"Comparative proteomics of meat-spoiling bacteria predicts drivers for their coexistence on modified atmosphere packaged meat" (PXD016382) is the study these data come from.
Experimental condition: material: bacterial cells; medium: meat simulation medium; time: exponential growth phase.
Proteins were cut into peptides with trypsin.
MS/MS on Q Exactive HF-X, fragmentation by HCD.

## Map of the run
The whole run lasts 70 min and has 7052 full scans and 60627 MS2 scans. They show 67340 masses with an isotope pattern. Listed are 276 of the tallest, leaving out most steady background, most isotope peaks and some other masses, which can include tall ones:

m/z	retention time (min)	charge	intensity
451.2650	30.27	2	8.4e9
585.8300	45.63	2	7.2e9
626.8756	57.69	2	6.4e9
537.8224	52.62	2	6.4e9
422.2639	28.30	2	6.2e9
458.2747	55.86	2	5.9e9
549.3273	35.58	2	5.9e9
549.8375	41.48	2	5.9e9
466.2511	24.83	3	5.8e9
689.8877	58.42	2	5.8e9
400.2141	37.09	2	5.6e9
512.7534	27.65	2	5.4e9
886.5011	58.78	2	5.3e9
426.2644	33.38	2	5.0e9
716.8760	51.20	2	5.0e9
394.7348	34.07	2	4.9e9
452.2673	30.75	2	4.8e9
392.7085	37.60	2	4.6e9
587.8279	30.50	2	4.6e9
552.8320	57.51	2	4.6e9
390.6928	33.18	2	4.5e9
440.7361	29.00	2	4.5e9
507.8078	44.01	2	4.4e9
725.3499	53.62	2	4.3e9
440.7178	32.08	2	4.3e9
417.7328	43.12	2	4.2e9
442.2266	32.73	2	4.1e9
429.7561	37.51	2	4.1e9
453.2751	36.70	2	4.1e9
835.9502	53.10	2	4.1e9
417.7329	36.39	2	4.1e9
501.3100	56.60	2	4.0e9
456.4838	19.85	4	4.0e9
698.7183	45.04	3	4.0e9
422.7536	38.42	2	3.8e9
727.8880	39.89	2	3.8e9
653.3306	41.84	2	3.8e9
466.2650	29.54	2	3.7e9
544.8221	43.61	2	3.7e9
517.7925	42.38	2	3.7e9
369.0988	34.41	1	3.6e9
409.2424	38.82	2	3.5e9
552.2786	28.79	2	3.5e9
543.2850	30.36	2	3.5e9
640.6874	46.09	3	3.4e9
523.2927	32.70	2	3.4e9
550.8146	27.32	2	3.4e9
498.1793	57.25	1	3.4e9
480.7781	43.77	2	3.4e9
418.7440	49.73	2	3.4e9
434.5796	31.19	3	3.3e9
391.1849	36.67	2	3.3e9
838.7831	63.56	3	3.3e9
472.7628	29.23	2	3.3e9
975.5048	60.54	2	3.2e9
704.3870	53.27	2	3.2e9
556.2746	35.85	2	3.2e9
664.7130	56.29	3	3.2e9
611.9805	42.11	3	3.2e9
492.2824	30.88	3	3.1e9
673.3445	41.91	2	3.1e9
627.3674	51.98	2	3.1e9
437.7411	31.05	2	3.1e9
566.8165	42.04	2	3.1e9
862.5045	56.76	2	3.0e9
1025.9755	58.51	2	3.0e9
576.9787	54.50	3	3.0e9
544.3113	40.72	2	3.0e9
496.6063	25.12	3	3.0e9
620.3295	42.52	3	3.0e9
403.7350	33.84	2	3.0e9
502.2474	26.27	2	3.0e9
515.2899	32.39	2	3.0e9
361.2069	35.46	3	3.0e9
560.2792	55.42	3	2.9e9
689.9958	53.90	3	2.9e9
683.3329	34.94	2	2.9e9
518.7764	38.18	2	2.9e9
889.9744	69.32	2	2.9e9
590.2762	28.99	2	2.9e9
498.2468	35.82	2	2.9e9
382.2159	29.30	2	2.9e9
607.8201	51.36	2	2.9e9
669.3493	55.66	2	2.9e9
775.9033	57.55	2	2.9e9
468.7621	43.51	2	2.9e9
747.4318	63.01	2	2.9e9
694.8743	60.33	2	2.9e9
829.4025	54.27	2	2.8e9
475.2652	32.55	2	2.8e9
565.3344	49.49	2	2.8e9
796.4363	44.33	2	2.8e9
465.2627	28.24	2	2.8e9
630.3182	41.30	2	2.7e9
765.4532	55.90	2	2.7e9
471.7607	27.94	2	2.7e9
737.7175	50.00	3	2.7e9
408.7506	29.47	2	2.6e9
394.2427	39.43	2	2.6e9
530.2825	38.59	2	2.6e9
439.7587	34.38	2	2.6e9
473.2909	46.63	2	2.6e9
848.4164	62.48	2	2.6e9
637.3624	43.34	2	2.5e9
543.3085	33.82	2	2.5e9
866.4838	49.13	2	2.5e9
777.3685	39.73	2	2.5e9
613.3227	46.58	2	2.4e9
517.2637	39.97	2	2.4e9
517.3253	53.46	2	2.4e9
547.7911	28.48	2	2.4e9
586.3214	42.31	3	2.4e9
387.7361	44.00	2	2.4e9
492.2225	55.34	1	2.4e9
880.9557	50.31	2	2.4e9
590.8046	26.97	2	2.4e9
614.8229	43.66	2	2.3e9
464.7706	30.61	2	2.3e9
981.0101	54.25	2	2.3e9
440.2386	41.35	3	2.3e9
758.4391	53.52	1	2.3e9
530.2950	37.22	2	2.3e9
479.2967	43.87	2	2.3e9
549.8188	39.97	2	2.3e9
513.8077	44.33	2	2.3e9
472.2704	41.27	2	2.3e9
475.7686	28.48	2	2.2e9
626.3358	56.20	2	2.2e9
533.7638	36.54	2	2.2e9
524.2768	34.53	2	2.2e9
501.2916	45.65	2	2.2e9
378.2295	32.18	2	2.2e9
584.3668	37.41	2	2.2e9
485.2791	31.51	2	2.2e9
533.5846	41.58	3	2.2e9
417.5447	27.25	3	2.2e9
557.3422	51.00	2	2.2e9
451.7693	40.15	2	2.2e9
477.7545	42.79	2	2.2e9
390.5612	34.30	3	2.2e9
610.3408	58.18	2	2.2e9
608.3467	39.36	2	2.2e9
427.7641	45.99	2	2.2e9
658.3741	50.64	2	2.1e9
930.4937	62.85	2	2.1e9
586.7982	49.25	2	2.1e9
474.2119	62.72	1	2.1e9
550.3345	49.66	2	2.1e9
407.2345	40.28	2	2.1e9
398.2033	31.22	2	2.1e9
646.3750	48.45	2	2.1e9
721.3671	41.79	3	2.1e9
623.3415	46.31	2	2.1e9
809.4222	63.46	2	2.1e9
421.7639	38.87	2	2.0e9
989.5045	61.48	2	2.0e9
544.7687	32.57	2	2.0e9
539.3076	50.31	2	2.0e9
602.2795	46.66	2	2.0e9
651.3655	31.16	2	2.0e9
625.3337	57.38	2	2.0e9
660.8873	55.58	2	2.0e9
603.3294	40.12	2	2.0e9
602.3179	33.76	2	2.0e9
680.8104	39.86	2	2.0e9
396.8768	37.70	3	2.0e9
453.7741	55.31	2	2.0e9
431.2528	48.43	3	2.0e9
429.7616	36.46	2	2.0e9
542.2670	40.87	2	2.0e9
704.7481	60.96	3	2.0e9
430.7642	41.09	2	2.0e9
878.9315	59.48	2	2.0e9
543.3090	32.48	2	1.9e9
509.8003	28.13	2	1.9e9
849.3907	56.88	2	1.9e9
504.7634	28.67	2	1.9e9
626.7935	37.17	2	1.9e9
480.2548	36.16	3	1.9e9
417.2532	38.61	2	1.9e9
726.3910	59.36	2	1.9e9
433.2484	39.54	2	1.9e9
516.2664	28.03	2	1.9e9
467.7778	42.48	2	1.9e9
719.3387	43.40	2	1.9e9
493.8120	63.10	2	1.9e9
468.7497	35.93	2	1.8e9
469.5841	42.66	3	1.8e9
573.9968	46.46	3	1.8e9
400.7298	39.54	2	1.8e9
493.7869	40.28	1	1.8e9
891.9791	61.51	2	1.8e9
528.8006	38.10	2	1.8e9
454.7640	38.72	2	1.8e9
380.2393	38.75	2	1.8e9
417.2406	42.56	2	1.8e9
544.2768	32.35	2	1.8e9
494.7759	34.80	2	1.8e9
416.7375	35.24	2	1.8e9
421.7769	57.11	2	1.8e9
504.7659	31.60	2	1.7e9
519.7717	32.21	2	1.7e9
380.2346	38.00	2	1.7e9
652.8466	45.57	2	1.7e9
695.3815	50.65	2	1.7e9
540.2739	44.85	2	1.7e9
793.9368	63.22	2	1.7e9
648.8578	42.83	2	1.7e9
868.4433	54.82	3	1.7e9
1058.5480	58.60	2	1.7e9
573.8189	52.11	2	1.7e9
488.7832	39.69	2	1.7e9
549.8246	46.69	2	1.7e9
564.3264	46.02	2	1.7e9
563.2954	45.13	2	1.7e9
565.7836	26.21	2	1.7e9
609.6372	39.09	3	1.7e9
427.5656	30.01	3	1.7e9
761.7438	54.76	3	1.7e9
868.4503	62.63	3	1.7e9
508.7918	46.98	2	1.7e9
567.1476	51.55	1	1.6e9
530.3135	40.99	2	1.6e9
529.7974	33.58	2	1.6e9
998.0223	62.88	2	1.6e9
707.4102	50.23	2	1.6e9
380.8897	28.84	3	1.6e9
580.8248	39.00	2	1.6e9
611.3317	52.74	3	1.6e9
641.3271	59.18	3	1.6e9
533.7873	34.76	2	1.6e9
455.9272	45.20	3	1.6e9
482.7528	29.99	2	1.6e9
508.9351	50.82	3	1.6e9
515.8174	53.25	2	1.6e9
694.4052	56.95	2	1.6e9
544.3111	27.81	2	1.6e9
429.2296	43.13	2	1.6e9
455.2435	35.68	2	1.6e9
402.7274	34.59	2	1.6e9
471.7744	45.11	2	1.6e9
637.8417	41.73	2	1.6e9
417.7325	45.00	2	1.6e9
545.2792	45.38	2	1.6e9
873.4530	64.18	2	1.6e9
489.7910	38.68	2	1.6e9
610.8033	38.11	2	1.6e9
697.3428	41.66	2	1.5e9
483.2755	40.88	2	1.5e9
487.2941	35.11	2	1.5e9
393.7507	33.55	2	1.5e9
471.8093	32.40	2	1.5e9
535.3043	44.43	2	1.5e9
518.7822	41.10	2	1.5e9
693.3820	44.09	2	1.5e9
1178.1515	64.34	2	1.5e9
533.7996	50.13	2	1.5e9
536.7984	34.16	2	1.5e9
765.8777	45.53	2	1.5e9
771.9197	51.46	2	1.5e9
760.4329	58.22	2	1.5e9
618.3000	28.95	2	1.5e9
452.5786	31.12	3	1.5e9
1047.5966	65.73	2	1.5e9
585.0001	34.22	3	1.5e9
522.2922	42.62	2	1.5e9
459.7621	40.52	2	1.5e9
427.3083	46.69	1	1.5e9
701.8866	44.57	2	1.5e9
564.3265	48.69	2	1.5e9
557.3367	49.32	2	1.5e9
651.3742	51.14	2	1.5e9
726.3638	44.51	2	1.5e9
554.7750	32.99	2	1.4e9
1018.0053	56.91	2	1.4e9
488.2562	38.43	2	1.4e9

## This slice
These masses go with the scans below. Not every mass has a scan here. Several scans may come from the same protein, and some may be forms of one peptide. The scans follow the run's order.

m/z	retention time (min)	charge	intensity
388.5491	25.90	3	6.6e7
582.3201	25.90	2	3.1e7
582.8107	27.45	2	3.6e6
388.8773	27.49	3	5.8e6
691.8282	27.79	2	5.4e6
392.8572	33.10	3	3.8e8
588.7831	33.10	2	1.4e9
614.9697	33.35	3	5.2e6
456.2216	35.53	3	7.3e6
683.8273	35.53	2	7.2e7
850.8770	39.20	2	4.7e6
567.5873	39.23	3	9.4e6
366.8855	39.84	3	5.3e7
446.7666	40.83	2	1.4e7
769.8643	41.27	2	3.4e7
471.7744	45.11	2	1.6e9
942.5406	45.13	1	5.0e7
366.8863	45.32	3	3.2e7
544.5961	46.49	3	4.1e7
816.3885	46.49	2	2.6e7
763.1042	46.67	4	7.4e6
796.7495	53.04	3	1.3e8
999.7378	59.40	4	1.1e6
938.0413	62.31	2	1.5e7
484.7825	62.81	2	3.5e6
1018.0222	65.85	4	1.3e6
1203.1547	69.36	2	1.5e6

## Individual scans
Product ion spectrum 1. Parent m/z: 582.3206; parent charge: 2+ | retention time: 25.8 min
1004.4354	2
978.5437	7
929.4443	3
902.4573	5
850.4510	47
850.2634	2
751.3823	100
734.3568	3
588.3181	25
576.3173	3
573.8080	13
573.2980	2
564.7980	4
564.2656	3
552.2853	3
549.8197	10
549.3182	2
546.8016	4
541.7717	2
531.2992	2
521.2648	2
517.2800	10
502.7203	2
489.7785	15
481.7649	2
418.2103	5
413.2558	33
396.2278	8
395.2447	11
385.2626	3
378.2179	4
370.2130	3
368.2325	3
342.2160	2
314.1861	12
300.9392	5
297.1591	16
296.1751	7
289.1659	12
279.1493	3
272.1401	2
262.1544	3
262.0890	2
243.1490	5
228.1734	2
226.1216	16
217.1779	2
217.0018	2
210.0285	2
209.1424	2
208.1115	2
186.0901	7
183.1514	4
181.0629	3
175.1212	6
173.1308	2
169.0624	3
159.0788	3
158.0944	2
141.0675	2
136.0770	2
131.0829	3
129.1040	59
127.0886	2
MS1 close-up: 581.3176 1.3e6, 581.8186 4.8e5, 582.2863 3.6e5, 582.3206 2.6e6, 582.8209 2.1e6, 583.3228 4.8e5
Fragment annotation: immonium Y at 136.0770 | a2 at 158.0944 | b2-NH3 at 169.0624 | y1 at 175.1212 | b2 at 186.0901 | int(KV) at 228.1734 | int(NK) at 243.1490 | y2-NH3 at 272.1401 | y2 at 289.1659 | b3-H2O at 296.1751 | b3-NH3 at 297.1591 | b3 at 314.1861 | int(NKV) at 342.2160 | a4 at 385.2626 | b4-H2O at 395.2447 | b4-NH3 at 396.2278 | b4 at 413.2558 | y3 at 418.2103 | y8++ at 489.7785 | y4 at 517.2800 | y9++ at 546.8016 | precursor-NH3++ at 573.8080 | b5 at 576.3173 | y5 at 588.3181 | y6-NH3 at 734.3568 | y6 at 751.3823 | y7 at 850.4510 | y8 at 978.5437
Top hit: ANKVYAVENR
Conf.: 0.99

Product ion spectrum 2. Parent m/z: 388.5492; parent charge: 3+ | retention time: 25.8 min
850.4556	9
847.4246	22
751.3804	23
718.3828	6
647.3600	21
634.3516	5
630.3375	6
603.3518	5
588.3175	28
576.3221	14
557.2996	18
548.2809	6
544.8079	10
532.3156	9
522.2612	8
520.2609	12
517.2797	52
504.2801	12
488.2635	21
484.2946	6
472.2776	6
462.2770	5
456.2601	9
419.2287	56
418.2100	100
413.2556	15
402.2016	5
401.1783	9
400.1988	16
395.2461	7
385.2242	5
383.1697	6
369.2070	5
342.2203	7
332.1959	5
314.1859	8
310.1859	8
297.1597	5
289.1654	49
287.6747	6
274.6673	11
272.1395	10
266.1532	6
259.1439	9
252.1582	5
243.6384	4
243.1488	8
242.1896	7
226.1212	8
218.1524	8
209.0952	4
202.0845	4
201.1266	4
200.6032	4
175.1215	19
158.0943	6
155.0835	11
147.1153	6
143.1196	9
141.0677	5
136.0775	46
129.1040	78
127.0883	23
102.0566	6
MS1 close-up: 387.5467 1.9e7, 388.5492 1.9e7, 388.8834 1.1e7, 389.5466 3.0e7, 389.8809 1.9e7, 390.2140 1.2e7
The same neutral mass as scan 1, at another charge and at about the same time. Recurring here: that scan's b5, y1, y2, y3, y4, y5, y6 and y7.
Fragment annotation: immonium E at 102.0566 | immonium Y at 136.0775 | a2 at 158.0943 | y1 at 175.1215 | y3-H2O++ at 200.6032 | int(NK) at 243.1488 | y4++ at 259.1439 | y2-NH3 at 272.1395 | y2 at 289.1654 | b3-NH3 at 297.1597 | b3 at 314.1859 | int(NKV) at 342.2203 | b4-H2O at 395.2461 | y3-H2O at 400.1988 | b4 at 413.2556 | y3 at 418.2100 | int(KVYA) at 462.2770 | y4 at 517.2797 | b5 at 576.3221 | y5 at 588.3175 | b6-NH3 at 630.3375 | b6 at 647.3600 | y6 at 751.3804 | y7 at 850.4556
Top hit: ANKVYAVENR
Conf.: 0.99

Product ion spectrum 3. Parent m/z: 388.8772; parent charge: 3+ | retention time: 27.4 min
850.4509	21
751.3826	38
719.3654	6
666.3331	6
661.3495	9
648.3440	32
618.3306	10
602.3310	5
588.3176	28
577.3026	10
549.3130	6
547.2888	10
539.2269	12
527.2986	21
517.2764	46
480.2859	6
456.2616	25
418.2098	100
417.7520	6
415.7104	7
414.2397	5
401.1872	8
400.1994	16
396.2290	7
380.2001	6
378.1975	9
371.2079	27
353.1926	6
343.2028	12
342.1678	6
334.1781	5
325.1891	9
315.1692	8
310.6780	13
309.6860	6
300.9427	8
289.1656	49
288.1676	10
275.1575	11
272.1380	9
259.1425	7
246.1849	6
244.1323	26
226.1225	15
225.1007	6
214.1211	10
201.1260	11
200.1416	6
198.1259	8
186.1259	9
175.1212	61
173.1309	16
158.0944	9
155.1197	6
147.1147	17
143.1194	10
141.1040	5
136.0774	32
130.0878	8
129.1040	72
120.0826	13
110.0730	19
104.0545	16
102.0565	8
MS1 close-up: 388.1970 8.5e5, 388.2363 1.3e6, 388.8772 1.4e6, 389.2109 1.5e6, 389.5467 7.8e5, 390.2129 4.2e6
Compared with scan 1, this peptide measures about 0.98 Da heavier. Recurring here: that scan's y1, y2, y3, y4, y5, y6 and y7. Moved by the same mass, divided by the ion's charge: that scan's b3 to 315.1692, b4 to 414.2397, b5 to 577.3026, y9++ to 547.2888.
Fragment annotation: immonium E at 102.0565 | immonium Y at 136.0774 | y1-NH3 at 158.0944 | y1 at 175.1212 | int(N(deam)K) at 244.1323 | y4++ at 259.1425 | y2-NH3 at 272.1380 | y2 at 289.1656 | b3 at 315.1692 | int(VYA) at 334.1781 | int(N(deam)KV) at 343.2028 | b4-H2O at 396.2290 | y3-H2O at 400.1994 | y3-NH3 at 401.1872 | b4 at 414.2397 | y3 at 418.2098 | y4 at 517.2764 | y9++ at 547.2888 | a5 at 549.3130 | b5 at 577.3026 | y5 at 588.3176 | b6 at 648.3440 | y6 at 751.3826 | y7 at 850.4509
Top hit: AN(deam)KVYAVENR
Conf.: 0.98

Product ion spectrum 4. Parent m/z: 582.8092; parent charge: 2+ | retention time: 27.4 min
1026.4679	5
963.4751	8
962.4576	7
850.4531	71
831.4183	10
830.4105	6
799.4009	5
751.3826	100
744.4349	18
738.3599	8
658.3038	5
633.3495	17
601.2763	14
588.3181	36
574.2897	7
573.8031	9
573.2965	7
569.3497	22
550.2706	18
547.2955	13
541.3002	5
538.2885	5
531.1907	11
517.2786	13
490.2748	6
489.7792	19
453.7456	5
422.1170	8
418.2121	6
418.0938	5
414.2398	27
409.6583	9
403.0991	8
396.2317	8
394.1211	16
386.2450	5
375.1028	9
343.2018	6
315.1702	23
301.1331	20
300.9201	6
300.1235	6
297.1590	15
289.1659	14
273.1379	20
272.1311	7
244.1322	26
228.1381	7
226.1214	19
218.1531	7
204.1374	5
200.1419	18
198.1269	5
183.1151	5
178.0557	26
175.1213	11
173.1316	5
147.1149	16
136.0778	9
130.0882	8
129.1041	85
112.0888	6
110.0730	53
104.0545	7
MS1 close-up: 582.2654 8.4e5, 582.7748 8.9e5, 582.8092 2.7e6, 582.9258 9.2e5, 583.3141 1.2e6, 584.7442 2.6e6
The same neutral mass as scan 3, in a different charge state and at about the same time. Recurring here: scan 3's y1, y2, y3, y4, y5, y6, y7 and y9++.
Fragment annotation: immonium R-NH3 at 112.0888 | immonium Y at 136.0778 | y1 at 175.1213 | y2 at 289.1659 | b3-H2O at 297.1590 | b3 at 315.1702 | int(N(deam)KV) at 343.2018 | a4 at 386.2450 | b4-H2O at 396.2317 | b4 at 414.2398 | y3 at 418.2121 | y8++ at 489.7792 | y4 at 517.2786 | y9-H2O++ at 538.2885 | y9++ at 547.2955 | precursor-H2O++ at 573.8031 | y5 at 588.3181 | y6 at 751.3826 | y7 at 850.4531
Top hit: AN(deam)KVYAVENR
Conf.: 0.99

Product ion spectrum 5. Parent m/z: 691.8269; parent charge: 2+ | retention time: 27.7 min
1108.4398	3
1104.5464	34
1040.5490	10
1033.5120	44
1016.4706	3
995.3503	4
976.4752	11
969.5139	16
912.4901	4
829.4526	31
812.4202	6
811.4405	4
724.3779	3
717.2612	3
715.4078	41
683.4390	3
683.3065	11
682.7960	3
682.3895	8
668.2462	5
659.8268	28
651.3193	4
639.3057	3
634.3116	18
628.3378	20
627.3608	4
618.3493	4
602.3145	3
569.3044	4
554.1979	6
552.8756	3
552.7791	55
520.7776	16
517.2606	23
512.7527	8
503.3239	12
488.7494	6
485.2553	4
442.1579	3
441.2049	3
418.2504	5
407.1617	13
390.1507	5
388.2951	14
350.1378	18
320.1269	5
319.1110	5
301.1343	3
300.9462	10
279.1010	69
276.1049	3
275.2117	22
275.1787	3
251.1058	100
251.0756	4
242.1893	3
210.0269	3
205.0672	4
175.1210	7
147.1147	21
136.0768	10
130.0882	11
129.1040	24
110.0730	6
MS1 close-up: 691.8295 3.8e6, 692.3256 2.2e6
Fragment annotation: y1-H2O at 129.1040 | y1-NH3 at 130.0882 | immonium Y at 136.0768 | y1 at 147.1147 | int(GM(ox)) at 205.0672 | int(IK) at 242.1893 | a2 at 251.1058 | y2 at 275.2117 | int(AGM(ox)) at 276.1049 | b2 at 279.1010 | int(GM(ox)N) at 319.1110 | b3 at 350.1378 | y3 at 388.2951 | int(AGM(ox)N) at 390.1507 | b4 at 407.1617 | int(PDDI) at 441.2049 | y8++ at 488.7494 | y4 at 503.3239 | y9++ at 517.2606 | y10-CH4SO++ at 520.7776 | y10++ at 552.7791 | b5 at 554.1979 | int(PDDIK) at 569.3044 | y11-CH4SO++ at 602.3145 | y5 at 618.3493 | y11++ at 634.3116 | precursor-CH4SO++ at 659.8268 | b6 at 668.2462 | precursor-NH3++ at 683.3065 | y6 at 715.4078 | y7-H2O at 811.4405 | y7-NH3 at 812.4202 | y7 at 829.4526 | y8-CH4SO at 912.4901 | y9-CH4SO at 969.5139 | b9 at 995.3503 | y9 at 1033.5120 | y10-CH4SO at 1040.5490 | y10 at 1104.5464 | b10 at 1108.4398
Top hit: DYAGM(ox)NPDDIKK
Conf.: 0.99

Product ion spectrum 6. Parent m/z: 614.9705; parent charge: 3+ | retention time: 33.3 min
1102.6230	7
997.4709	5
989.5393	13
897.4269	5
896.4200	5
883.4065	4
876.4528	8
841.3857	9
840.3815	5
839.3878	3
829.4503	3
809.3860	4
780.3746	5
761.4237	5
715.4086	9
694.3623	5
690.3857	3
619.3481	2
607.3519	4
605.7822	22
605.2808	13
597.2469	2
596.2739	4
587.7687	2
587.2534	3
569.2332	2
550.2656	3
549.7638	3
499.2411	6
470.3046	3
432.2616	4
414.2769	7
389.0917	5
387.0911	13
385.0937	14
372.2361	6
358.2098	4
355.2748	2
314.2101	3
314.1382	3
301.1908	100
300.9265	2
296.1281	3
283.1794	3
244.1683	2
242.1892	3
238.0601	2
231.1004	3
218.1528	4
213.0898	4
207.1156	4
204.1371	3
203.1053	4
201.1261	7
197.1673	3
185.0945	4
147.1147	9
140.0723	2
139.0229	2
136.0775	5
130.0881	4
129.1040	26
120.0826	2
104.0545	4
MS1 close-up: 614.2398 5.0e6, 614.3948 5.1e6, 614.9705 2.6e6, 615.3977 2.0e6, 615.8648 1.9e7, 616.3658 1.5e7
Relative to scan 5, this peptide measures about 460.25 Da heavier. Recurring here: scan 5's y1, y6 and y7.
Fragment annotation: immonium M at 104.0545 | y1-H2O at 129.1040 | y1-NH3 at 130.0881 | immonium Y at 136.0775 | y1 at 147.1147 | a2 at 207.1156 | y6++ at 358.2098 | y6 at 715.4086 | y7 at 829.4503 | b15-NH3++ at 840.3815 | b8 at 883.4065
Top hit: AYNKDYAGMNPDDIKK
Conf.: 0.90
Further peaks fit a co-eluting peptide: KLLDAASQSVAK (2+, m/z 615.86): y2 at 218.1528 | b2 at 242.1892 | b3 at 355.2748 | b4 at 470.3046 | y6 at 619.3481 | y7 at 690.3857 | y8 at 761.4237 | y9 at 876.4528 | y10 at 989.5393 | y11 at 1102.6230

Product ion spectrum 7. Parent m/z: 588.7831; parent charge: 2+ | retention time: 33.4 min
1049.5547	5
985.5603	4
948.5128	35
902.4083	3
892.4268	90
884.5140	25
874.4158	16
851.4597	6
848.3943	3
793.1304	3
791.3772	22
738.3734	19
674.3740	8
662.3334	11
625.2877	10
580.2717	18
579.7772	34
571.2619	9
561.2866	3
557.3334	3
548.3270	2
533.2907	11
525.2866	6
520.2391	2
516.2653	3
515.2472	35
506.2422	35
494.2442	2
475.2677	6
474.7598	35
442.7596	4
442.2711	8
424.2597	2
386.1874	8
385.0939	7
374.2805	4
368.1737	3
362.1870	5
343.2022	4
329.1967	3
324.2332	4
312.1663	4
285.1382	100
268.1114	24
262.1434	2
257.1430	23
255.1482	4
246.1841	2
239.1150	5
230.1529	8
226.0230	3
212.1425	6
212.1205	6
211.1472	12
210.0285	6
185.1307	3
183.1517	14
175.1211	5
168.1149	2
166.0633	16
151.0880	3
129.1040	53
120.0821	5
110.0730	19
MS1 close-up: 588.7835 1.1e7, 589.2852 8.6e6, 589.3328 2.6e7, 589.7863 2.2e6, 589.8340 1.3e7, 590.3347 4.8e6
Fragment annotation: immonium H at 110.0730 | immonium F at 120.0821 | y1 at 175.1211 | int(HT) at 239.1150 | y2-NH3 at 255.1482 | a2 at 257.1430 | b2 at 285.1382 | y3 at 329.1967 | b3-H2O at 368.1737 | b3 at 386.1874 | y9-H2O++ at 506.2422 | y9++ at 515.2472 | y5-NH3 at 516.2653 | y5 at 533.2907 | precursor-H2O++ at 579.7772 | precursor-NH3++ at 580.2717 | y6 at 662.3334 | y7 at 791.3772 | y8-H2O at 874.4158 | y8 at 892.4268
Top hit: FHTEEGFGPR
Conf.: 0.99

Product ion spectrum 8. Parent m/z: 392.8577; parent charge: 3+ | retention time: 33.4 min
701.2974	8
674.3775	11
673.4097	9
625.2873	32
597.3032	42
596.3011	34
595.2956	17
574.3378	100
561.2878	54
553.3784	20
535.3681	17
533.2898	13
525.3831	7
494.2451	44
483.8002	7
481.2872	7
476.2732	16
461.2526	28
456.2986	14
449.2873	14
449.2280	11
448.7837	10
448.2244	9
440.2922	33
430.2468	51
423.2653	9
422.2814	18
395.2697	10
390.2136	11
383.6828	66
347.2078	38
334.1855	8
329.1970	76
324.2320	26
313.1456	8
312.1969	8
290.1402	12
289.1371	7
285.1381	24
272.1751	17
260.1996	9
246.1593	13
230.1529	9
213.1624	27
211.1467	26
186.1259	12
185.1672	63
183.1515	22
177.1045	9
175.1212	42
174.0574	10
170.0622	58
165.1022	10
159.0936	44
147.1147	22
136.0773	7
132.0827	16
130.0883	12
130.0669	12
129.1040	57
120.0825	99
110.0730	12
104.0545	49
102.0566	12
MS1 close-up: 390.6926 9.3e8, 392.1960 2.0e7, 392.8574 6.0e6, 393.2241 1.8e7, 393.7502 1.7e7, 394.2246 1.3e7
The same neutral mass as scan 7, in a different charge state and at about the same time. The peaks in common include that scan's b2, y1, y3 and y5.
Fragment annotation: immonium E at 102.0566 | immonium H at 110.0730 | immonium F at 120.0825 | y3++ at 165.1022 | y1 at 175.1212 | y2 at 272.1751 | b2 at 285.1381 | y3 at 329.1970 | y5 at 533.2898 | b6 at 701.2974
Top hit: FHTEEGFGPR
Conf.: 0.99
Further peaks fit a co-eluting peptide: LVLATNR (2+, m/z 393.75): b2 at 213.1624 | y3 at 390.2136 | y4 at 461.2526 | y5 at 574.3378 | y6 at 673.4097

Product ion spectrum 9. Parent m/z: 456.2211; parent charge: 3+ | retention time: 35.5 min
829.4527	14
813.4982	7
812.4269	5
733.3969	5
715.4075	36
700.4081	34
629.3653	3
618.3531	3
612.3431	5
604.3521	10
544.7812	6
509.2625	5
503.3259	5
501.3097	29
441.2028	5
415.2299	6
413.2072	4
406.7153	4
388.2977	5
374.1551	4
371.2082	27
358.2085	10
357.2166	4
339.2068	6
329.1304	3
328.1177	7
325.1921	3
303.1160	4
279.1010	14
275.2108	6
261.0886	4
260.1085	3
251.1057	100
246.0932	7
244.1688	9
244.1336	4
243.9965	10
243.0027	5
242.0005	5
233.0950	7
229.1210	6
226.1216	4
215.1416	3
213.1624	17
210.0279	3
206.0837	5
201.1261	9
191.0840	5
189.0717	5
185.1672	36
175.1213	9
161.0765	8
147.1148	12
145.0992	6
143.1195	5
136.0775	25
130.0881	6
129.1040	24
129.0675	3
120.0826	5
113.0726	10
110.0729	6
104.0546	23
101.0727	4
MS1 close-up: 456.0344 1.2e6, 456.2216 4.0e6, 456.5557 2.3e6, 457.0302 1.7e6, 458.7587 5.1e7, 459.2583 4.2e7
Compared with scan 5, this peptide measures about 16.00 Da lighter. The peaks in common include scan 5's b2, y1, y2, y3, y4, y5, y6 and y7. Shifted by that mass, divided by the ion's charge: that scan's y9++ to 509.2625, y10++ to 544.7812.
Fragment annotation: int(AG-CO) at 101.0727 | immonium M at 104.0546 | int(AG) at 129.0675 | y1-H2O at 129.1040 | y1-NH3 at 130.0881 | immonium Y at 136.0775 | y1 at 147.1148 | int(GM-CO) at 161.0765 | int(GM) at 189.0717 | int(DI-CO) at 201.1261 | int(DI) at 229.1210 | int(MN) at 246.0932 | a2 at 251.1057 | int(AGM) at 260.1085 | b2-H2O at 261.0886 | y2 at 275.2108 | b2 at 279.1010 | int(GMN) at 303.1160 | int(PDD) at 328.1177 | int(DIK) at 357.2166 | y6++ at 358.2085 | int(AGMN) at 374.1551 | y3 at 388.2977 | y7-NH3++ at 406.7153 | y7++ at 415.2299 | int(PDDI) at 441.2028 | y4 at 503.3259 | y9++ at 509.2625 | y10++ at 544.7812 | y5 at 618.3531 | y6 at 715.4075 | y7-NH3 at 812.4269 | y7 at 829.4527
Top hit: DYAGMNPDDIKK
Conf.: 0.99

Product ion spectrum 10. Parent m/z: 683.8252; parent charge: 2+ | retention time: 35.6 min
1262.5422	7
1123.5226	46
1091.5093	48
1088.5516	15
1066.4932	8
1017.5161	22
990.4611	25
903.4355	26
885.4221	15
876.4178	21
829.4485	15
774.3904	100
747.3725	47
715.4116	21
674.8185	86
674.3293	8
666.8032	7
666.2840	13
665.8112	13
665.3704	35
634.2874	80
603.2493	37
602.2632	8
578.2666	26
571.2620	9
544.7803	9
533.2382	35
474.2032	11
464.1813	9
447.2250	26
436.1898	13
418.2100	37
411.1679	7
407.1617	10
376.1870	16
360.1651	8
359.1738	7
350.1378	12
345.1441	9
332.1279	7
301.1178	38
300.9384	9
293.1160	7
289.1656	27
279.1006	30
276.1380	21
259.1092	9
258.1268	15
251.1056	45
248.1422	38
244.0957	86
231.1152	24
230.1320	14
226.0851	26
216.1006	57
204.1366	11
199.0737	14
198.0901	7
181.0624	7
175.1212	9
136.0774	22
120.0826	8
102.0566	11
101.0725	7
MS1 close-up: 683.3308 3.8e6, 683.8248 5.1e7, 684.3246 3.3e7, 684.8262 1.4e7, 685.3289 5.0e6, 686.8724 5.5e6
Same neutral mass as scan 9, at another charge and at about the same time. Shared peaks include that scan's b2, y6, y7 and y10++.
Fragment annotation: immonium Y at 136.0774 | a2 at 251.1056 | b2 at 279.1006 | b3-H2O at 332.1279 | b3 at 350.1378 | b4 at 407.1617 | y10++ at 544.7803 | b11-NH3++ at 602.2632 | precursor-H2O++ at 674.8185 | y6 at 715.4116 | y7 at 829.4485 | y9 at 1017.5161 | y10 at 1088.5516
Top hit: DYAGMNPDDIKK
Conf.: 0.90
Further peaks fit a co-eluting peptide: NEGYEPVMAGDGK (2+, m/z 683.81): y2 at 204.1366 | b2 at 244.0957 | b3 at 301.1178 | y4 at 376.1870 | y5 at 447.2250 | b4 at 464.1813 | y6 at 578.2666 | y8 at 774.3904 | y9 at 903.4355 | y10 at 1066.4932 | y11 at 1123.5226

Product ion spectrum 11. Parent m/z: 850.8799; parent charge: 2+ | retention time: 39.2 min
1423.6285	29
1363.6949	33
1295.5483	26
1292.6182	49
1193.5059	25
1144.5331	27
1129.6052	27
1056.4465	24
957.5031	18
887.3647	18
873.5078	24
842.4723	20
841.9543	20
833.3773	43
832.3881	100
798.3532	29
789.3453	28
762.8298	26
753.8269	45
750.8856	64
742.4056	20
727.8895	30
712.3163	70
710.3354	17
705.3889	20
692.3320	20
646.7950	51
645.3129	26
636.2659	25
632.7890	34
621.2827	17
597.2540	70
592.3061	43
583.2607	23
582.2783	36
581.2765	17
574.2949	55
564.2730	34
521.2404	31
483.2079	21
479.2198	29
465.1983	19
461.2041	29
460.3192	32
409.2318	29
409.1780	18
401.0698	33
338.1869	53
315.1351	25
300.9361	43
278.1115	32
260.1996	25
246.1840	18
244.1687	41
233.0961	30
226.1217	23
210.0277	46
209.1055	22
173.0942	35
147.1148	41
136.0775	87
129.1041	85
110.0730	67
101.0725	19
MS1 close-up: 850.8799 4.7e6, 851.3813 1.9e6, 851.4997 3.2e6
Fragment annotation: immonium H at 110.0730 | immonium Y at 136.0775 | b2 at 278.1115 | y4 at 409.1780 | y8++ at 461.2041 | b4 at 521.2404 | b10++ at 597.2540 | b5 at 636.2659 | y6 at 645.3129 | b11++ at 646.7950 | y13++ at 712.3163 | b13-H2O++ at 753.8269 | b13++ at 762.8298 | b14-H2O++ at 789.3453 | b14++ at 798.3532 | b9 at 1056.4465 | b10 at 1193.5059 | y12 at 1295.5483 | y13 at 1423.6285
Top hit: YNKDDGSFEHVMTAS
Conf.: 0.99

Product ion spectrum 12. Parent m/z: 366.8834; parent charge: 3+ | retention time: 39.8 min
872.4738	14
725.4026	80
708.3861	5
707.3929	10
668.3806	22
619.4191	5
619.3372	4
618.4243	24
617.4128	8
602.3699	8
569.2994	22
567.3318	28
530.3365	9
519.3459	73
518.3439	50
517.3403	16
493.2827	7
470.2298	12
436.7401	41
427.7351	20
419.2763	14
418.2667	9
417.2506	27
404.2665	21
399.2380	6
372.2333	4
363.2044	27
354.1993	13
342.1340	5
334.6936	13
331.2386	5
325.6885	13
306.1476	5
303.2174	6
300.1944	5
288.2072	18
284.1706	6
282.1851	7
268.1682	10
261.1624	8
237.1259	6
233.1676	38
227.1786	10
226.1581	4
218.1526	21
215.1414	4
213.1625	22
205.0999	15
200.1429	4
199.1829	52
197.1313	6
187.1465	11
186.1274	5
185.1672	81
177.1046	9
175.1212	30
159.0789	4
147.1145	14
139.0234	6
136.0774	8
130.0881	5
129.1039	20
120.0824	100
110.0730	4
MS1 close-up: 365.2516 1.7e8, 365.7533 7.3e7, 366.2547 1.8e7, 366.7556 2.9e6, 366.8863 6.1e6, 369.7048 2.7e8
Fragment annotation: immonium F at 120.0824 | immonium Y at 136.0774 | int(GT) at 159.0789 | y1 at 175.1212 | int(FG-CO) at 177.1046 | a2 at 199.1829 | int(FG) at 205.0999 | b2 at 227.1786 | int(LF-CO) at 233.1676 | int(LF) at 261.1624 | y4++ at 284.1706 | y2 at 303.2174 | int(FGT) at 306.1476 | y5-H2O++ at 325.6885 | y5++ at 334.6936 | y6-H2O++ at 354.1993 | y6++ at 363.2044 | y3 at 404.2665 | y7-H2O++ at 427.7351 | y7++ at 436.7401 | y8++ at 493.2827 | y4 at 567.3318 | y5 at 668.3806 | y6-H2O at 707.3929 | y6 at 725.4026 | y7 at 872.4738
Top hit: ILFGTYTKR
Conf.: 0.90
Further peaks fit a co-eluting peptide: KPEDVLEIR (3+, m/z 366.88): b2 at 226.1581 | y2 at 288.2072 | y3 at 417.2506 | b4 at 470.2298 | y4 at 530.3365 | b5 at 569.2994

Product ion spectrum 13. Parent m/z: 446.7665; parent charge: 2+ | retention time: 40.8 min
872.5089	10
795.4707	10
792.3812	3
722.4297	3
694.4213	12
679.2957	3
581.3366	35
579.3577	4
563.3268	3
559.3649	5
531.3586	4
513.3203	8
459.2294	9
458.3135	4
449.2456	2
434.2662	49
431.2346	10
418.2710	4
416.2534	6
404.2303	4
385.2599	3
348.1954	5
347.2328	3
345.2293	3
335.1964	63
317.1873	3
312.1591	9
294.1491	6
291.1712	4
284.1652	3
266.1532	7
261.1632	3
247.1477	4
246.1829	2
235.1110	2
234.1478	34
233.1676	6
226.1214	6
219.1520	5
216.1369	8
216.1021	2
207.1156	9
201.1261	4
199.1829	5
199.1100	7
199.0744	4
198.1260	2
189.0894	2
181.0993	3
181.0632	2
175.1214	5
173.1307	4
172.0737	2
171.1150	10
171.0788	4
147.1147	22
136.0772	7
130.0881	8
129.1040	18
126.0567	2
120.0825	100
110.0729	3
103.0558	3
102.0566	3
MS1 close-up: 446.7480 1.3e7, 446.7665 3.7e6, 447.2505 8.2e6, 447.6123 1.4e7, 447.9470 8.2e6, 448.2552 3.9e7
Fragment annotation: y1-H2O at 129.1040 | y1-NH3 at 130.0881 | immonium Y at 136.0772 | y1 at 147.1147 | a2 at 171.1150 | b2-H2O at 181.0993 | b2 at 199.1100 | y4-NH3++ at 201.1261 | y2-H2O at 216.1369 | y2 at 234.1478 | y3 at 347.2328 | int(YLA) at 348.1954 | y4 at 418.2710 | int(TYLA) at 449.2456 | y5 at 531.3586 | y6 at 694.4213 | y7 at 795.4707
Top hit: PTYLALSK
Conf.: 0.99

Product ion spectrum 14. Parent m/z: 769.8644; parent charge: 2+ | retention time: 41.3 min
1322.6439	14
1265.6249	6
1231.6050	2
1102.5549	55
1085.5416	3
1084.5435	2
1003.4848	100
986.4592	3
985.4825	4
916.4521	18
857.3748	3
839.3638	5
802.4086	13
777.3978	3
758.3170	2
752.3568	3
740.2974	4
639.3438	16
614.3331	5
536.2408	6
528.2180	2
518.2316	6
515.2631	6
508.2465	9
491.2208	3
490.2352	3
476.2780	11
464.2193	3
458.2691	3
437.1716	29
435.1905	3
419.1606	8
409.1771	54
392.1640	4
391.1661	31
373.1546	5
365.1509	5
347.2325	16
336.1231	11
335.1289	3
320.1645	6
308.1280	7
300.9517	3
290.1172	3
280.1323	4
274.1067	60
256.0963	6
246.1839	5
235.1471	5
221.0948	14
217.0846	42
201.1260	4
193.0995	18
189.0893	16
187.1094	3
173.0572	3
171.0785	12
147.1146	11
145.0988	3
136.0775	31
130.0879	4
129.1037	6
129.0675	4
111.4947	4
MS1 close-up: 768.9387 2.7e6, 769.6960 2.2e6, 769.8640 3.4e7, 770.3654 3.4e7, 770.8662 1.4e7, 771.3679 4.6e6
Fragment annotation: y1-H2O at 129.1037 | y1-NH3 at 130.0879 | immonium Y at 136.0775 | y1 at 147.1146 | int(DG) at 173.0572 | int(VS) at 187.1094 | a2 at 189.0893 | int(GY-CO) at 193.0995 | int(TV) at 201.1260 | b2 at 217.0846 | int(GY) at 221.0948 | y2 at 246.1839 | b3-H2O at 256.0963 | b3 at 274.1067 | int(GYV) at 320.1645 | int(DGY) at 336.1231 | y3 at 347.2325 | int(SNY) at 365.1509 | a4 at 409.1771 | b4-H2O at 419.1606 | int(DGYV) at 435.1905 | b4 at 437.1716 | y4-H2O at 458.2691 | int(YVSN) at 464.2193 | y4 at 476.2780 | a5 at 508.2465 | b5-H2O at 518.2316 | int(SNYY) at 528.2180 | b5 at 536.2408 | y5 at 639.3438 | y6 at 802.4086 | y7 at 916.4521 | y8-H2O at 985.4825 | y8-NH3 at 986.4592 | y8 at 1003.4848 | y9-H2O at 1084.5435 | y9-H2O M+1 at 1085.5416 | y9 at 1102.5549 | y10 at 1265.6249 | y11 at 1322.6439
Top hit: TDGYVSNYYETVK
Conf.: 0.99

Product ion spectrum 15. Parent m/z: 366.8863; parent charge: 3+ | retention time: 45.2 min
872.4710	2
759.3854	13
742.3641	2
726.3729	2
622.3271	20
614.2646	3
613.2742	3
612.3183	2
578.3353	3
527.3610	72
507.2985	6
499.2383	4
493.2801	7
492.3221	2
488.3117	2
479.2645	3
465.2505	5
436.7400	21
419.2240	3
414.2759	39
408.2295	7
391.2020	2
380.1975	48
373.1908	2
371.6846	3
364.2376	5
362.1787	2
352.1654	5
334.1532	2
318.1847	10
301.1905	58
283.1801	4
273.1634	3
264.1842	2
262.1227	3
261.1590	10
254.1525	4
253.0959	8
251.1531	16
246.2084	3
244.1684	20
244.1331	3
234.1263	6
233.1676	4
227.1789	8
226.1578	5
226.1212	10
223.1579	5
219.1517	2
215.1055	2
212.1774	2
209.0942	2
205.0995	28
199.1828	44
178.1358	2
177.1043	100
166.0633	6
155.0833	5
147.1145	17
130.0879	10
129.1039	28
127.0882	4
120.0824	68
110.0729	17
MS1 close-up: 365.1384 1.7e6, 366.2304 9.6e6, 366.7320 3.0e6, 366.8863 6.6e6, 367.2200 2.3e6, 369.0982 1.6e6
The same precursor as scan 12, but 5 min later. The peaks in common include scan 12's b2, y7, y7++ and y8++.
Fragment annotation: immonium F at 120.0824 | a2 at 199.1828 | b2 at 227.1789 | y7++ at 436.7400 | y8++ at 493.2801 | y7 at 872.4710
Top hit: ILFGTYTKR
Conf.: 0.60

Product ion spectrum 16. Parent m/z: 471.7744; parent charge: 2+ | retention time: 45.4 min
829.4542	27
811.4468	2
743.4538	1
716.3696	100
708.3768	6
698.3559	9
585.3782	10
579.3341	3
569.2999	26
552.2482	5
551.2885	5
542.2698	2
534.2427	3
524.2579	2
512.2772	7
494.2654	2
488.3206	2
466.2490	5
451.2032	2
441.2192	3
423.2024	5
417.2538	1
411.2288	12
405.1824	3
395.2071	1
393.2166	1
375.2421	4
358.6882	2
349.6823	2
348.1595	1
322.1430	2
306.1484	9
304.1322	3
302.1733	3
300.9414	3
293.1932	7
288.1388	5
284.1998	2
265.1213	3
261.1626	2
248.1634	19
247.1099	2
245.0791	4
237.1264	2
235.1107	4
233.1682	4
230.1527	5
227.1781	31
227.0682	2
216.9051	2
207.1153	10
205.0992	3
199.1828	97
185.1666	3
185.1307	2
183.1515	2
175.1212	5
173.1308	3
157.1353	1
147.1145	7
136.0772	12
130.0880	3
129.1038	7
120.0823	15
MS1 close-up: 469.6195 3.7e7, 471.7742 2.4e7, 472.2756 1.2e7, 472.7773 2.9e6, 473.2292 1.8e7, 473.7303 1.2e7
Relative to scan 12, the neutral mass is about 156.09 Da lighter. The peaks in common include that scan's b2. Shifted by that mass, divided by the ion's charge: scan 12's y4 to 411.2288 (y3 here), y5 to 512.2772 (y4 here), y6 to 569.2999 (y5 here), y7 to 716.3696 (y6 here), y7++ to 358.6882 (y6++ here).
Fragment annotation: immonium F at 120.0823 | y1-H2O at 129.1038 | y1-NH3 at 130.0880 | immonium Y at 136.0772 | y1 at 147.1145 | a2 at 199.1828 | int(FG) at 205.0992 | b2 at 227.1781 | y2-H2O at 230.1527 | int(LF-CO) at 233.1682 | int(TY-CO) at 237.1264 | int(TY-H2O) at 247.1099 | y2 at 248.1634 | int(LF) at 261.1626 | int(TY) at 265.1213 | int(FGT-H2O) at 288.1388 | int(GTY-H2O) at 304.1322 | int(FGT) at 306.1484 | int(GTY) at 322.1430 | y6-H2O++ at 349.6823 | y6++ at 358.6882 | y3-H2O at 393.2166 | y3 at 411.2288 | y4-H2O at 494.2654 | y4 at 512.2772 | y5-H2O at 551.2885 | y5 at 569.2999 | y6-H2O at 698.3559 | y6 at 716.3696 | y7-H2O at 811.4468 | y7 at 829.4542
Top hit: ILFGTYTK
Conf.: 0.99

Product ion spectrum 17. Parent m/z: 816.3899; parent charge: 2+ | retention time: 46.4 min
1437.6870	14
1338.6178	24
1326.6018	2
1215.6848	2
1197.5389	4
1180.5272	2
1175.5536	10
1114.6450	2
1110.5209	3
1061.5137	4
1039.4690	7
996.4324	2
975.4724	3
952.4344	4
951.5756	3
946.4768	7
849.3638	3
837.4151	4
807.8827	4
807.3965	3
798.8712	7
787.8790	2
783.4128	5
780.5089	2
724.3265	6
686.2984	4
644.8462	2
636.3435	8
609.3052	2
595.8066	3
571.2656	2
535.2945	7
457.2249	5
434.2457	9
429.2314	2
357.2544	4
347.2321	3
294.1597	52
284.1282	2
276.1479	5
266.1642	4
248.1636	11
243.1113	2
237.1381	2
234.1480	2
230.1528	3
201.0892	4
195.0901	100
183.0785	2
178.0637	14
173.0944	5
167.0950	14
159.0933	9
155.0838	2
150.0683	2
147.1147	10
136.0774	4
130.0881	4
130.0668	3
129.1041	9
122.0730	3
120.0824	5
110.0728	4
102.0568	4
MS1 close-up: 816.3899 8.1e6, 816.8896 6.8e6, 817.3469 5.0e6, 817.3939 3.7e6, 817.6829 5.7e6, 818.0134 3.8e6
Fragment annotation: immonium H at 110.0728 | immonium F at 120.0824 | y1-H2O at 129.1041 | y1-NH3 at 130.0881 | immonium Y at 136.0774 | y1 at 147.1147 | immonium W at 159.0933 | a2 at 167.0950 | b2 at 195.0901 | y2-H2O at 230.1528 | int(HV) at 237.1381 | y2 at 248.1636 | a3 at 266.1642 | b3-H2O at 276.1479 | b3 at 294.1597 | a4 at 429.2314 | y3 at 434.2457 | b4 at 457.2249 | y4 at 535.2945 | b5 at 571.2656 | y5 at 636.3435 | b6 at 686.2984 | y6 at 783.4128 | y12++ at 787.8790 | precursor-NH3++ at 807.8827 | b7 at 849.3638 | y7 at 946.4768 | b8 at 996.4324 | y8 at 1061.5137 | y9 at 1175.5536 | b10-H2O at 1180.5272 | y10 at 1338.6178 | y11 at 1437.6870
Top hit: GHVYNDYFTTWTK
Conf.: 0.99

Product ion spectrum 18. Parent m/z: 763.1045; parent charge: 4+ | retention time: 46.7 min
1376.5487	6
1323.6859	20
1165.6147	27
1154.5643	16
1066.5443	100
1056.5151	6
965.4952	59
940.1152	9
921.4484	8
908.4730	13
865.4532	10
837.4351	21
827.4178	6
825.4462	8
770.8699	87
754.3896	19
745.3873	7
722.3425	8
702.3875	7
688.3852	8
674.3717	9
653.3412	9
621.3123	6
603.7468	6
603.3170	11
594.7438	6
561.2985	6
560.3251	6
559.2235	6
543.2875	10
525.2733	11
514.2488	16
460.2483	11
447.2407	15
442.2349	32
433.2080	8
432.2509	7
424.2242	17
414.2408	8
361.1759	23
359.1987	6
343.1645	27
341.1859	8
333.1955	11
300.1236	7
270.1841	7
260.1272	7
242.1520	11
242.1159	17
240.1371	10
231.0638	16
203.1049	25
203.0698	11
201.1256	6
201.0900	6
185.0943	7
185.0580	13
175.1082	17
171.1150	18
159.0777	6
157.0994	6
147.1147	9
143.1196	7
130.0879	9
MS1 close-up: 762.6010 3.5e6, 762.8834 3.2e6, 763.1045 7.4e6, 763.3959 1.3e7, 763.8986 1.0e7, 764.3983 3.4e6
Fragment annotation: a2 at 203.0698 | b2 at 231.0638 | int(TAS-H2O) at 242.1159 | int(TAS) at 260.1272 | int(PSD) at 300.1236 | int(TAST) at 361.1759 | y14+++ at 514.2488 | b10-H2O++ at 559.2235 | b11-H2O++ at 594.7438 | b11++ at 603.7468 | y11++ at 621.3123 | y7 at 688.3852 | y13++ at 722.3425 | y14++ at 770.8699 | y8 at 825.4462 | y15++ at 827.4178 | y17++ at 921.4484 | b13-H2O at 1376.5487
Top hit: DDGSFEHVM(ox)TASTIPSDWTEHNGSAALR with an M+2 precursor
Conf.: 0.85

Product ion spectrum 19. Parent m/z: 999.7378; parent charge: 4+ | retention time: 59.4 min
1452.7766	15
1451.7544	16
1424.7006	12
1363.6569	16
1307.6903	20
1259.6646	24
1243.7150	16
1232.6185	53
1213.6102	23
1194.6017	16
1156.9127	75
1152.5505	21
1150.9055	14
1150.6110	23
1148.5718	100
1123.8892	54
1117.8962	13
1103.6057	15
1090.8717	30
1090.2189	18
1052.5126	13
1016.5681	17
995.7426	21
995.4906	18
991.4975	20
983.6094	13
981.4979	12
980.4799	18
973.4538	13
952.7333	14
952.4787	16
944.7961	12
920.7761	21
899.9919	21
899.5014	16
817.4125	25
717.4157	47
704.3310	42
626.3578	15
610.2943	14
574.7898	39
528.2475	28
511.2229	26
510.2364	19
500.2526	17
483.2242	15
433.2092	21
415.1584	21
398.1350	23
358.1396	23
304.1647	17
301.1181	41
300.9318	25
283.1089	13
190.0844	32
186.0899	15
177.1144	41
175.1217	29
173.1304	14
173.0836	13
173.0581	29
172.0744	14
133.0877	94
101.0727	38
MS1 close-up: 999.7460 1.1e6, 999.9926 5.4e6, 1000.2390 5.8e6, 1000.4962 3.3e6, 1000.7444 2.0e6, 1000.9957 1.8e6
Fragment annotation: immonium Q at 101.0727 | b2 at 173.0581 | y1 at 175.1217 | int(GQ) at 186.0899 | b3-H2O at 283.1089 | b3 at 301.1181 | y2 at 304.1647 | b4 at 358.1396 | b5-NH3 at 398.1350 | b5 at 415.1584 | y3 at 433.2092 | a6 at 500.2526 | b6-H2O at 510.2364 | b6-NH3 at 511.2229 | b6 at 528.2475 | y10++ at 574.7898 | b7-NH3 at 610.2943 | y6 at 704.3310 | y7 at 817.4125 | y8 at 980.4799 | precursor-NH3++++ at 995.4906 | precursor-NH3++++ M+1 at 995.7426 | y29+++ at 1052.5126 | y31+++ at 1123.8892 | y10 at 1148.5718 | b22++ at 1152.5505 | y32+++ at 1156.9127 | y33+++ at 1194.6017 | y34+++ at 1213.6102 | y35+++ at 1232.6185 | y13 at 1363.6569 | b28++ at 1424.7006
Top hit: DGQGGIVTLDNSVRPIAEIDSQLSEGSAPAYIGVDEER with a calcium ion in place of two protons (+37.947 Da) (unlocalised)
Conf.: 0.40

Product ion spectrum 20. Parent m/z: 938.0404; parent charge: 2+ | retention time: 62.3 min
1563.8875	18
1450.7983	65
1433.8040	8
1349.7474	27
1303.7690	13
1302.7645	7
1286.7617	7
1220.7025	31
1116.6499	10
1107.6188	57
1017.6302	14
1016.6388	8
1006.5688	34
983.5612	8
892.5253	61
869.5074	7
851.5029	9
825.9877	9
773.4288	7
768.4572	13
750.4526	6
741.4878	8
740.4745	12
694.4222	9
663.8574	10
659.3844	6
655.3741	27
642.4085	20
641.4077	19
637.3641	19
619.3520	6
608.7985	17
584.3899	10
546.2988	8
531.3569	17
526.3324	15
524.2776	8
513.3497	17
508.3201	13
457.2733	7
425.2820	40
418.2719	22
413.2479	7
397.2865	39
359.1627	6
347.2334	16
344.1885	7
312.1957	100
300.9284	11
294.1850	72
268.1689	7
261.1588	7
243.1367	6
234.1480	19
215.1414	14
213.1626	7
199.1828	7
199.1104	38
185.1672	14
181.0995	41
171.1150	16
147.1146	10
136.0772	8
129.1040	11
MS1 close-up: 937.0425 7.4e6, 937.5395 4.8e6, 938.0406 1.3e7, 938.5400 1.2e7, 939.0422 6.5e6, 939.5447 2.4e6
Against scan 13, the neutral mass is about 982.55 Da heavier. The peaks in common include scan 13's b2, y1, y2, y3, y4, y5 and y6.
Fragment annotation: y1-H2O at 129.1040 | immonium Y at 136.0772 | y1 at 147.1146 | a2 at 171.1150 | b2-H2O at 181.0995 | b2 at 199.1104 | int(TL) at 215.1414 | y2 at 234.1480 | int(EL) at 243.1367 | b3-H2O at 294.1850 | b3 at 312.1957 | int(ITE) at 344.1885 | y3 at 347.2334 | a4 at 397.2865 | y4 at 418.2719 | b4 at 425.2820 | int(LITE) at 457.2733 | b5-H2O at 508.3201 | y5-H2O at 513.3497 | b5 at 526.3324 | y5 at 531.3569 | int(PTYLA) at 546.2988 | b6-H2O at 637.3641 | b6 at 655.3741 | int(PTYLAL) at 659.3844 | y6 at 694.4222 | b7-H2O at 750.4526 | b7 at 768.4572 | b8-H2O at 851.5029 | b8 at 869.5074 | y8 at 892.5253 | b9 at 983.5612 | y9 at 1006.5688 | y10 at 1107.6188 | y11 at 1220.7025 | y12 at 1349.7474 | y13 at 1450.7983 | y14 at 1563.8875
Top hit: PTLITELTNPTYLALSK
Conf.: 0.99

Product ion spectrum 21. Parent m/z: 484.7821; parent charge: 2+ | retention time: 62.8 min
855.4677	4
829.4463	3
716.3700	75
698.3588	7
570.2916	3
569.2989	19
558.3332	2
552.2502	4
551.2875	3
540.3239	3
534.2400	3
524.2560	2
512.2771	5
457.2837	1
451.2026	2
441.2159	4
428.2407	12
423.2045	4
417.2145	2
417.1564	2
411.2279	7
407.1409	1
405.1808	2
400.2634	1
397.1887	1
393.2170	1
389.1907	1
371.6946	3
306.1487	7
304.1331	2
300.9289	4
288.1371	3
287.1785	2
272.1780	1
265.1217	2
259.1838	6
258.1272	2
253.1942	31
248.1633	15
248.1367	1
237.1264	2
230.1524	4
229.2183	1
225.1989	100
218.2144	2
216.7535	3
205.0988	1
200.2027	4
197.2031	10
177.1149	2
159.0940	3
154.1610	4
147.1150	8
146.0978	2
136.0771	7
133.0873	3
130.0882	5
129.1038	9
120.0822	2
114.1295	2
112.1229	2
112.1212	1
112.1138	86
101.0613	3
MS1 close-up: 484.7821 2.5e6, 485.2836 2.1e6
Against scan 16, this peptide measures about 26.02 Da heavier. The peaks in common include scan 16's y1, y2, y3, y4, y5, y6 and y7. Shifted by that mass: scan 16's b2 to 253.1942.
Fragment annotation: a1 at 112.1138 | immonium F at 120.0822 | y1-H2O at 129.1038 | y1-NH3 at 130.0882 | immonium Y at 136.0771 | y1 at 147.1150 | int(FG) at 205.0988 | a2 at 225.1989 | y2-H2O at 230.1524 | int(TY-CO) at 237.1264 | y2 at 248.1633 | b2 at 253.1942 | int(TY) at 265.1217 | int(FGT-H2O) at 288.1371 | int(FGT) at 306.1487 | y3-H2O at 393.2170 | b3 at 400.2634 | y3 at 411.2279 | b4 at 457.2837 | y4 at 512.2771 | b5-H2O at 540.3239 | y5-H2O at 551.2875 | b5 at 558.3332 | y5 at 569.2989 | y6-H2O at 698.3588 | y6 at 716.3700 | y7 at 829.4463
Top hit: (+26)-ILFGTYTK
Conf.: 0.75

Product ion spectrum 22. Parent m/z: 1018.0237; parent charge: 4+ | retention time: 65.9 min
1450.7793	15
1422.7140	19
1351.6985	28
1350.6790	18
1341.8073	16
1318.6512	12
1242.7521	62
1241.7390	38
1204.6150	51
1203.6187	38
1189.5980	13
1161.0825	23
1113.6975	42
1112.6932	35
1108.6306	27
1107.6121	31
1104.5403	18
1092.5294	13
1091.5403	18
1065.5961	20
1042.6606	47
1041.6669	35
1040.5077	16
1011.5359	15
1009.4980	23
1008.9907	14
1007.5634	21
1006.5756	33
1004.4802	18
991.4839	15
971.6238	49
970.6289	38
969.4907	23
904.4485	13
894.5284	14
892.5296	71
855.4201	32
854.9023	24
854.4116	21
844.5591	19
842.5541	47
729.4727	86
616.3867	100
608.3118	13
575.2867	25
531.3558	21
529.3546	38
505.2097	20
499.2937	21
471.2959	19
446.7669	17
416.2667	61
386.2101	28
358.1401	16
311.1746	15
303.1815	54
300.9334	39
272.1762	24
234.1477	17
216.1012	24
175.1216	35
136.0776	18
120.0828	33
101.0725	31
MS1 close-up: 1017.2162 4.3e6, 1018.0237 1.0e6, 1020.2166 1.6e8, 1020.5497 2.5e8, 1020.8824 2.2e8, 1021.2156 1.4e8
Fragment annotation: immonium Q at 101.0725 | immonium F at 120.0828 | immonium Y at 136.0776 | y2 at 234.1477 | b3-H2O at 311.1746 | b4 at 386.2101 | y8++ at 446.7669 | a5 at 471.2959 | b5 at 499.2937 | y5 at 531.3558 | y8 at 892.5296 | b9 at 991.4839 | y9 at 1006.5756 | y10 at 1107.6121
Top hit: ISQGIYQ(deam)AELDTESQQLQNPTFINELTNPTYLALSK
Conf.: 0.45
Also possible: ISQGIYQAELDTESQQLQN(deam)PTFINELTNPTYLALSK 0.15; ISQGIYQAELDTESQQLQNPTFIN(deam)ELTNPTYLALSK 0.15

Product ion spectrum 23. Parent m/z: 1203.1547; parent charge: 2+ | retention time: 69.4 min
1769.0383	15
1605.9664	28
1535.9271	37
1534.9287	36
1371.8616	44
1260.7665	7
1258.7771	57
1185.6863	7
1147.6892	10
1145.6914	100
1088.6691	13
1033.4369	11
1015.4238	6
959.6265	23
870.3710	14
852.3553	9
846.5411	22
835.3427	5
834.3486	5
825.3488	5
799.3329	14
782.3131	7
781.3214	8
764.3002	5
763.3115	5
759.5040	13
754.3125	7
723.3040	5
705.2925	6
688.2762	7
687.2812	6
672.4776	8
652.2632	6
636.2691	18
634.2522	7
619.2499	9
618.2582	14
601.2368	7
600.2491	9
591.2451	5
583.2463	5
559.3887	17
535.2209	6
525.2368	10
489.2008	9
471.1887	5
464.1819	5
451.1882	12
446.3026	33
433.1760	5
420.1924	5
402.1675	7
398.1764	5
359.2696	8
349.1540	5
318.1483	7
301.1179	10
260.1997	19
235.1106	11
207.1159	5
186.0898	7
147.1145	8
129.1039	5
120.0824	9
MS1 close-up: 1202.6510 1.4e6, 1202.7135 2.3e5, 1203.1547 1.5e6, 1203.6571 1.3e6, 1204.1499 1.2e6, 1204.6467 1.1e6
Fragment annotation: immonium F at 120.0824 | y1-H2O at 129.1039 | y1 at 147.1145 | int(GQ) at 186.0898 | a2 at 207.1159 | b2 at 235.1106 | y2 at 260.1997 | int(DGQ) at 301.1179 | b3-H2O at 318.1483 | int(GQY) at 349.1540 | y3 at 359.2696 | int(YAY) at 398.1764 | int(TDGQ) at 402.1675 | int(GQYA) at 420.1924 | b4-H2O at 433.1760 | y4 at 446.3026 | b4 at 451.1882 | int(DGQY) at 464.1819 | y5 at 559.3887 | b6-H2O at 618.2582 | b6 at 636.2691 | y6 at 672.4776 | y7 at 759.5040 | b7-H2O at 781.3214 | b7-NH3 at 782.3131 | b7 at 799.3329 | y8 at 846.5411 | b8-H2O at 852.3553 | b8 at 870.3710 | y9 at 959.6265 | b9-H2O at 1015.4238 | b9 at 1033.4369 | y10 at 1088.6691 | y11 at 1145.6914 | y12 at 1258.7771 | y13 at 1371.8616 | y14 at 1534.9287 | y14 M+1 at 1535.9271 | y15 at 1605.9664 | y16 at 1769.0383
Top hit: FSTDGQYAYLLGELSSLLSVLK with an M+1 precursor
Conf.: 0.99

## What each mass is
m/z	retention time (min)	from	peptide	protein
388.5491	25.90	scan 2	ANKVYAVENR	Lactonase family protein (A0AB35FXC4)
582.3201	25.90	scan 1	ANKVYAVENR	Lactonase family protein (A0AB35FXC4)
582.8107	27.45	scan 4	AN(deam)KVYAVENR	Lactonase family protein (A0AB35FXC4)
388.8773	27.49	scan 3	AN(deam)KVYAVENR	Lactonase family protein (A0AB35FXC4)
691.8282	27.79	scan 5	DYAGM(ox)NPDDIKK	Uncharacterized protein (A0ABM9V911)
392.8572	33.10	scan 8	FHTEEGFGPR	Lactonase family protein (A0AB35FXC4)
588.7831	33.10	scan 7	FHTEEGFGPR	Lactonase family protein (A0AB35FXC4)
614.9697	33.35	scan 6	AYNKDYAGMNPDDIKK	Uncharacterized protein (A0ABM9V911)
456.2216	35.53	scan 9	DYAGMNPDDIKK	Uncharacterized protein (A0ABM9V911)
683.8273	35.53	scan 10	DYAGMNPDDIKK	Uncharacterized protein (A0ABM9V911)
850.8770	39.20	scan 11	YNKDDGSFEHVMTAS	Lactonase family protein (A0AB35FXC4)
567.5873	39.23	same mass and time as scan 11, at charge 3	YNKDDGSFEHVMTAS	Lactonase family protein (A0AB35FXC4)
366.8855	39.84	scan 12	ILFGTYTKR	Lactonase family protein (A0AB35FXC4)
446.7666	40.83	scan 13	PTYLALSK	Lactonase family protein (A0AB35FXC4)
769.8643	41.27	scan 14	TDGYVSNYYETVK	Uncharacterized protein (A0ABM9V911)
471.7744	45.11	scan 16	ILFGTYTK	Lactonase family protein (A0AB35FXC4)
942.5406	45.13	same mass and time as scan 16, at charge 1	ILFGTYTK	Lactonase family protein (A0AB35FXC4)
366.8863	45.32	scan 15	ILFGTYTKR (uncertain)	Lactonase family protein (A0AB35FXC4), if the peptide is right
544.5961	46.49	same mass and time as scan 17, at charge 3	GHVYNDYFTTWTK	Uncharacterized protein (A0ABM9V911)
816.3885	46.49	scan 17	GHVYNDYFTTWTK	Uncharacterized protein (A0ABM9V911)
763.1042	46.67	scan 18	DDGSFEHVM(ox)TASTIPSDWTEHNGSAALR with an M+2 precursor	Lactonase family protein (A0AB35FXC4)
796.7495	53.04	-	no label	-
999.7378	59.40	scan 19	DGQGGIVTLDNSVRPIAEIDSQLSEGSAPAYIGVDEER with a calcium ion in place of two protons (+37.947 Da) (unlocalised) (only a guess)	Lactonase family protein (A0AB35FXC4), if the peptide is right
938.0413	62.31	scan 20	PTLITELTNPTYLALSK	Lactonase family protein (A0AB35FXC4)
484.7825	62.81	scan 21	(+26)-ILFGTYTK (uncertain)	Lactonase family protein (A0AB35FXC4), if the peptide is right
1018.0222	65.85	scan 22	ISQGIYQ(deam)AELDTESQQLQNPTFINELTNPTYLALSK (only a guess)	a variant or close relative of Lactonase family protein (A0AB35FXC4), if the peptide is right
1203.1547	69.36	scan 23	FSTDGQYAYLLGELSSLLSVLK with an M+1 precursor	Lactonase family protein (A0AB35FXC4)

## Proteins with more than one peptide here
- Scans 1, 2, 3, 4, 7, 8, 11, 12, 13, 16, 18, 20 and 23: 9 peptides of Lactonase family protein (KII88_00795, A0AB35FXC4). These scans cover residues 6-14, 34-60, 182-191 and 195-247 of its 343 residues. Scans 15, 19, 21 and 22 may belong here too.
- Scans 5, 6, 9, 10, 14 and 17: 4 peptides of Uncharacterized protein (C122C_1769, A0ABM9V911). These scans cover residues 74-86 and 139-167 of its 167 residues.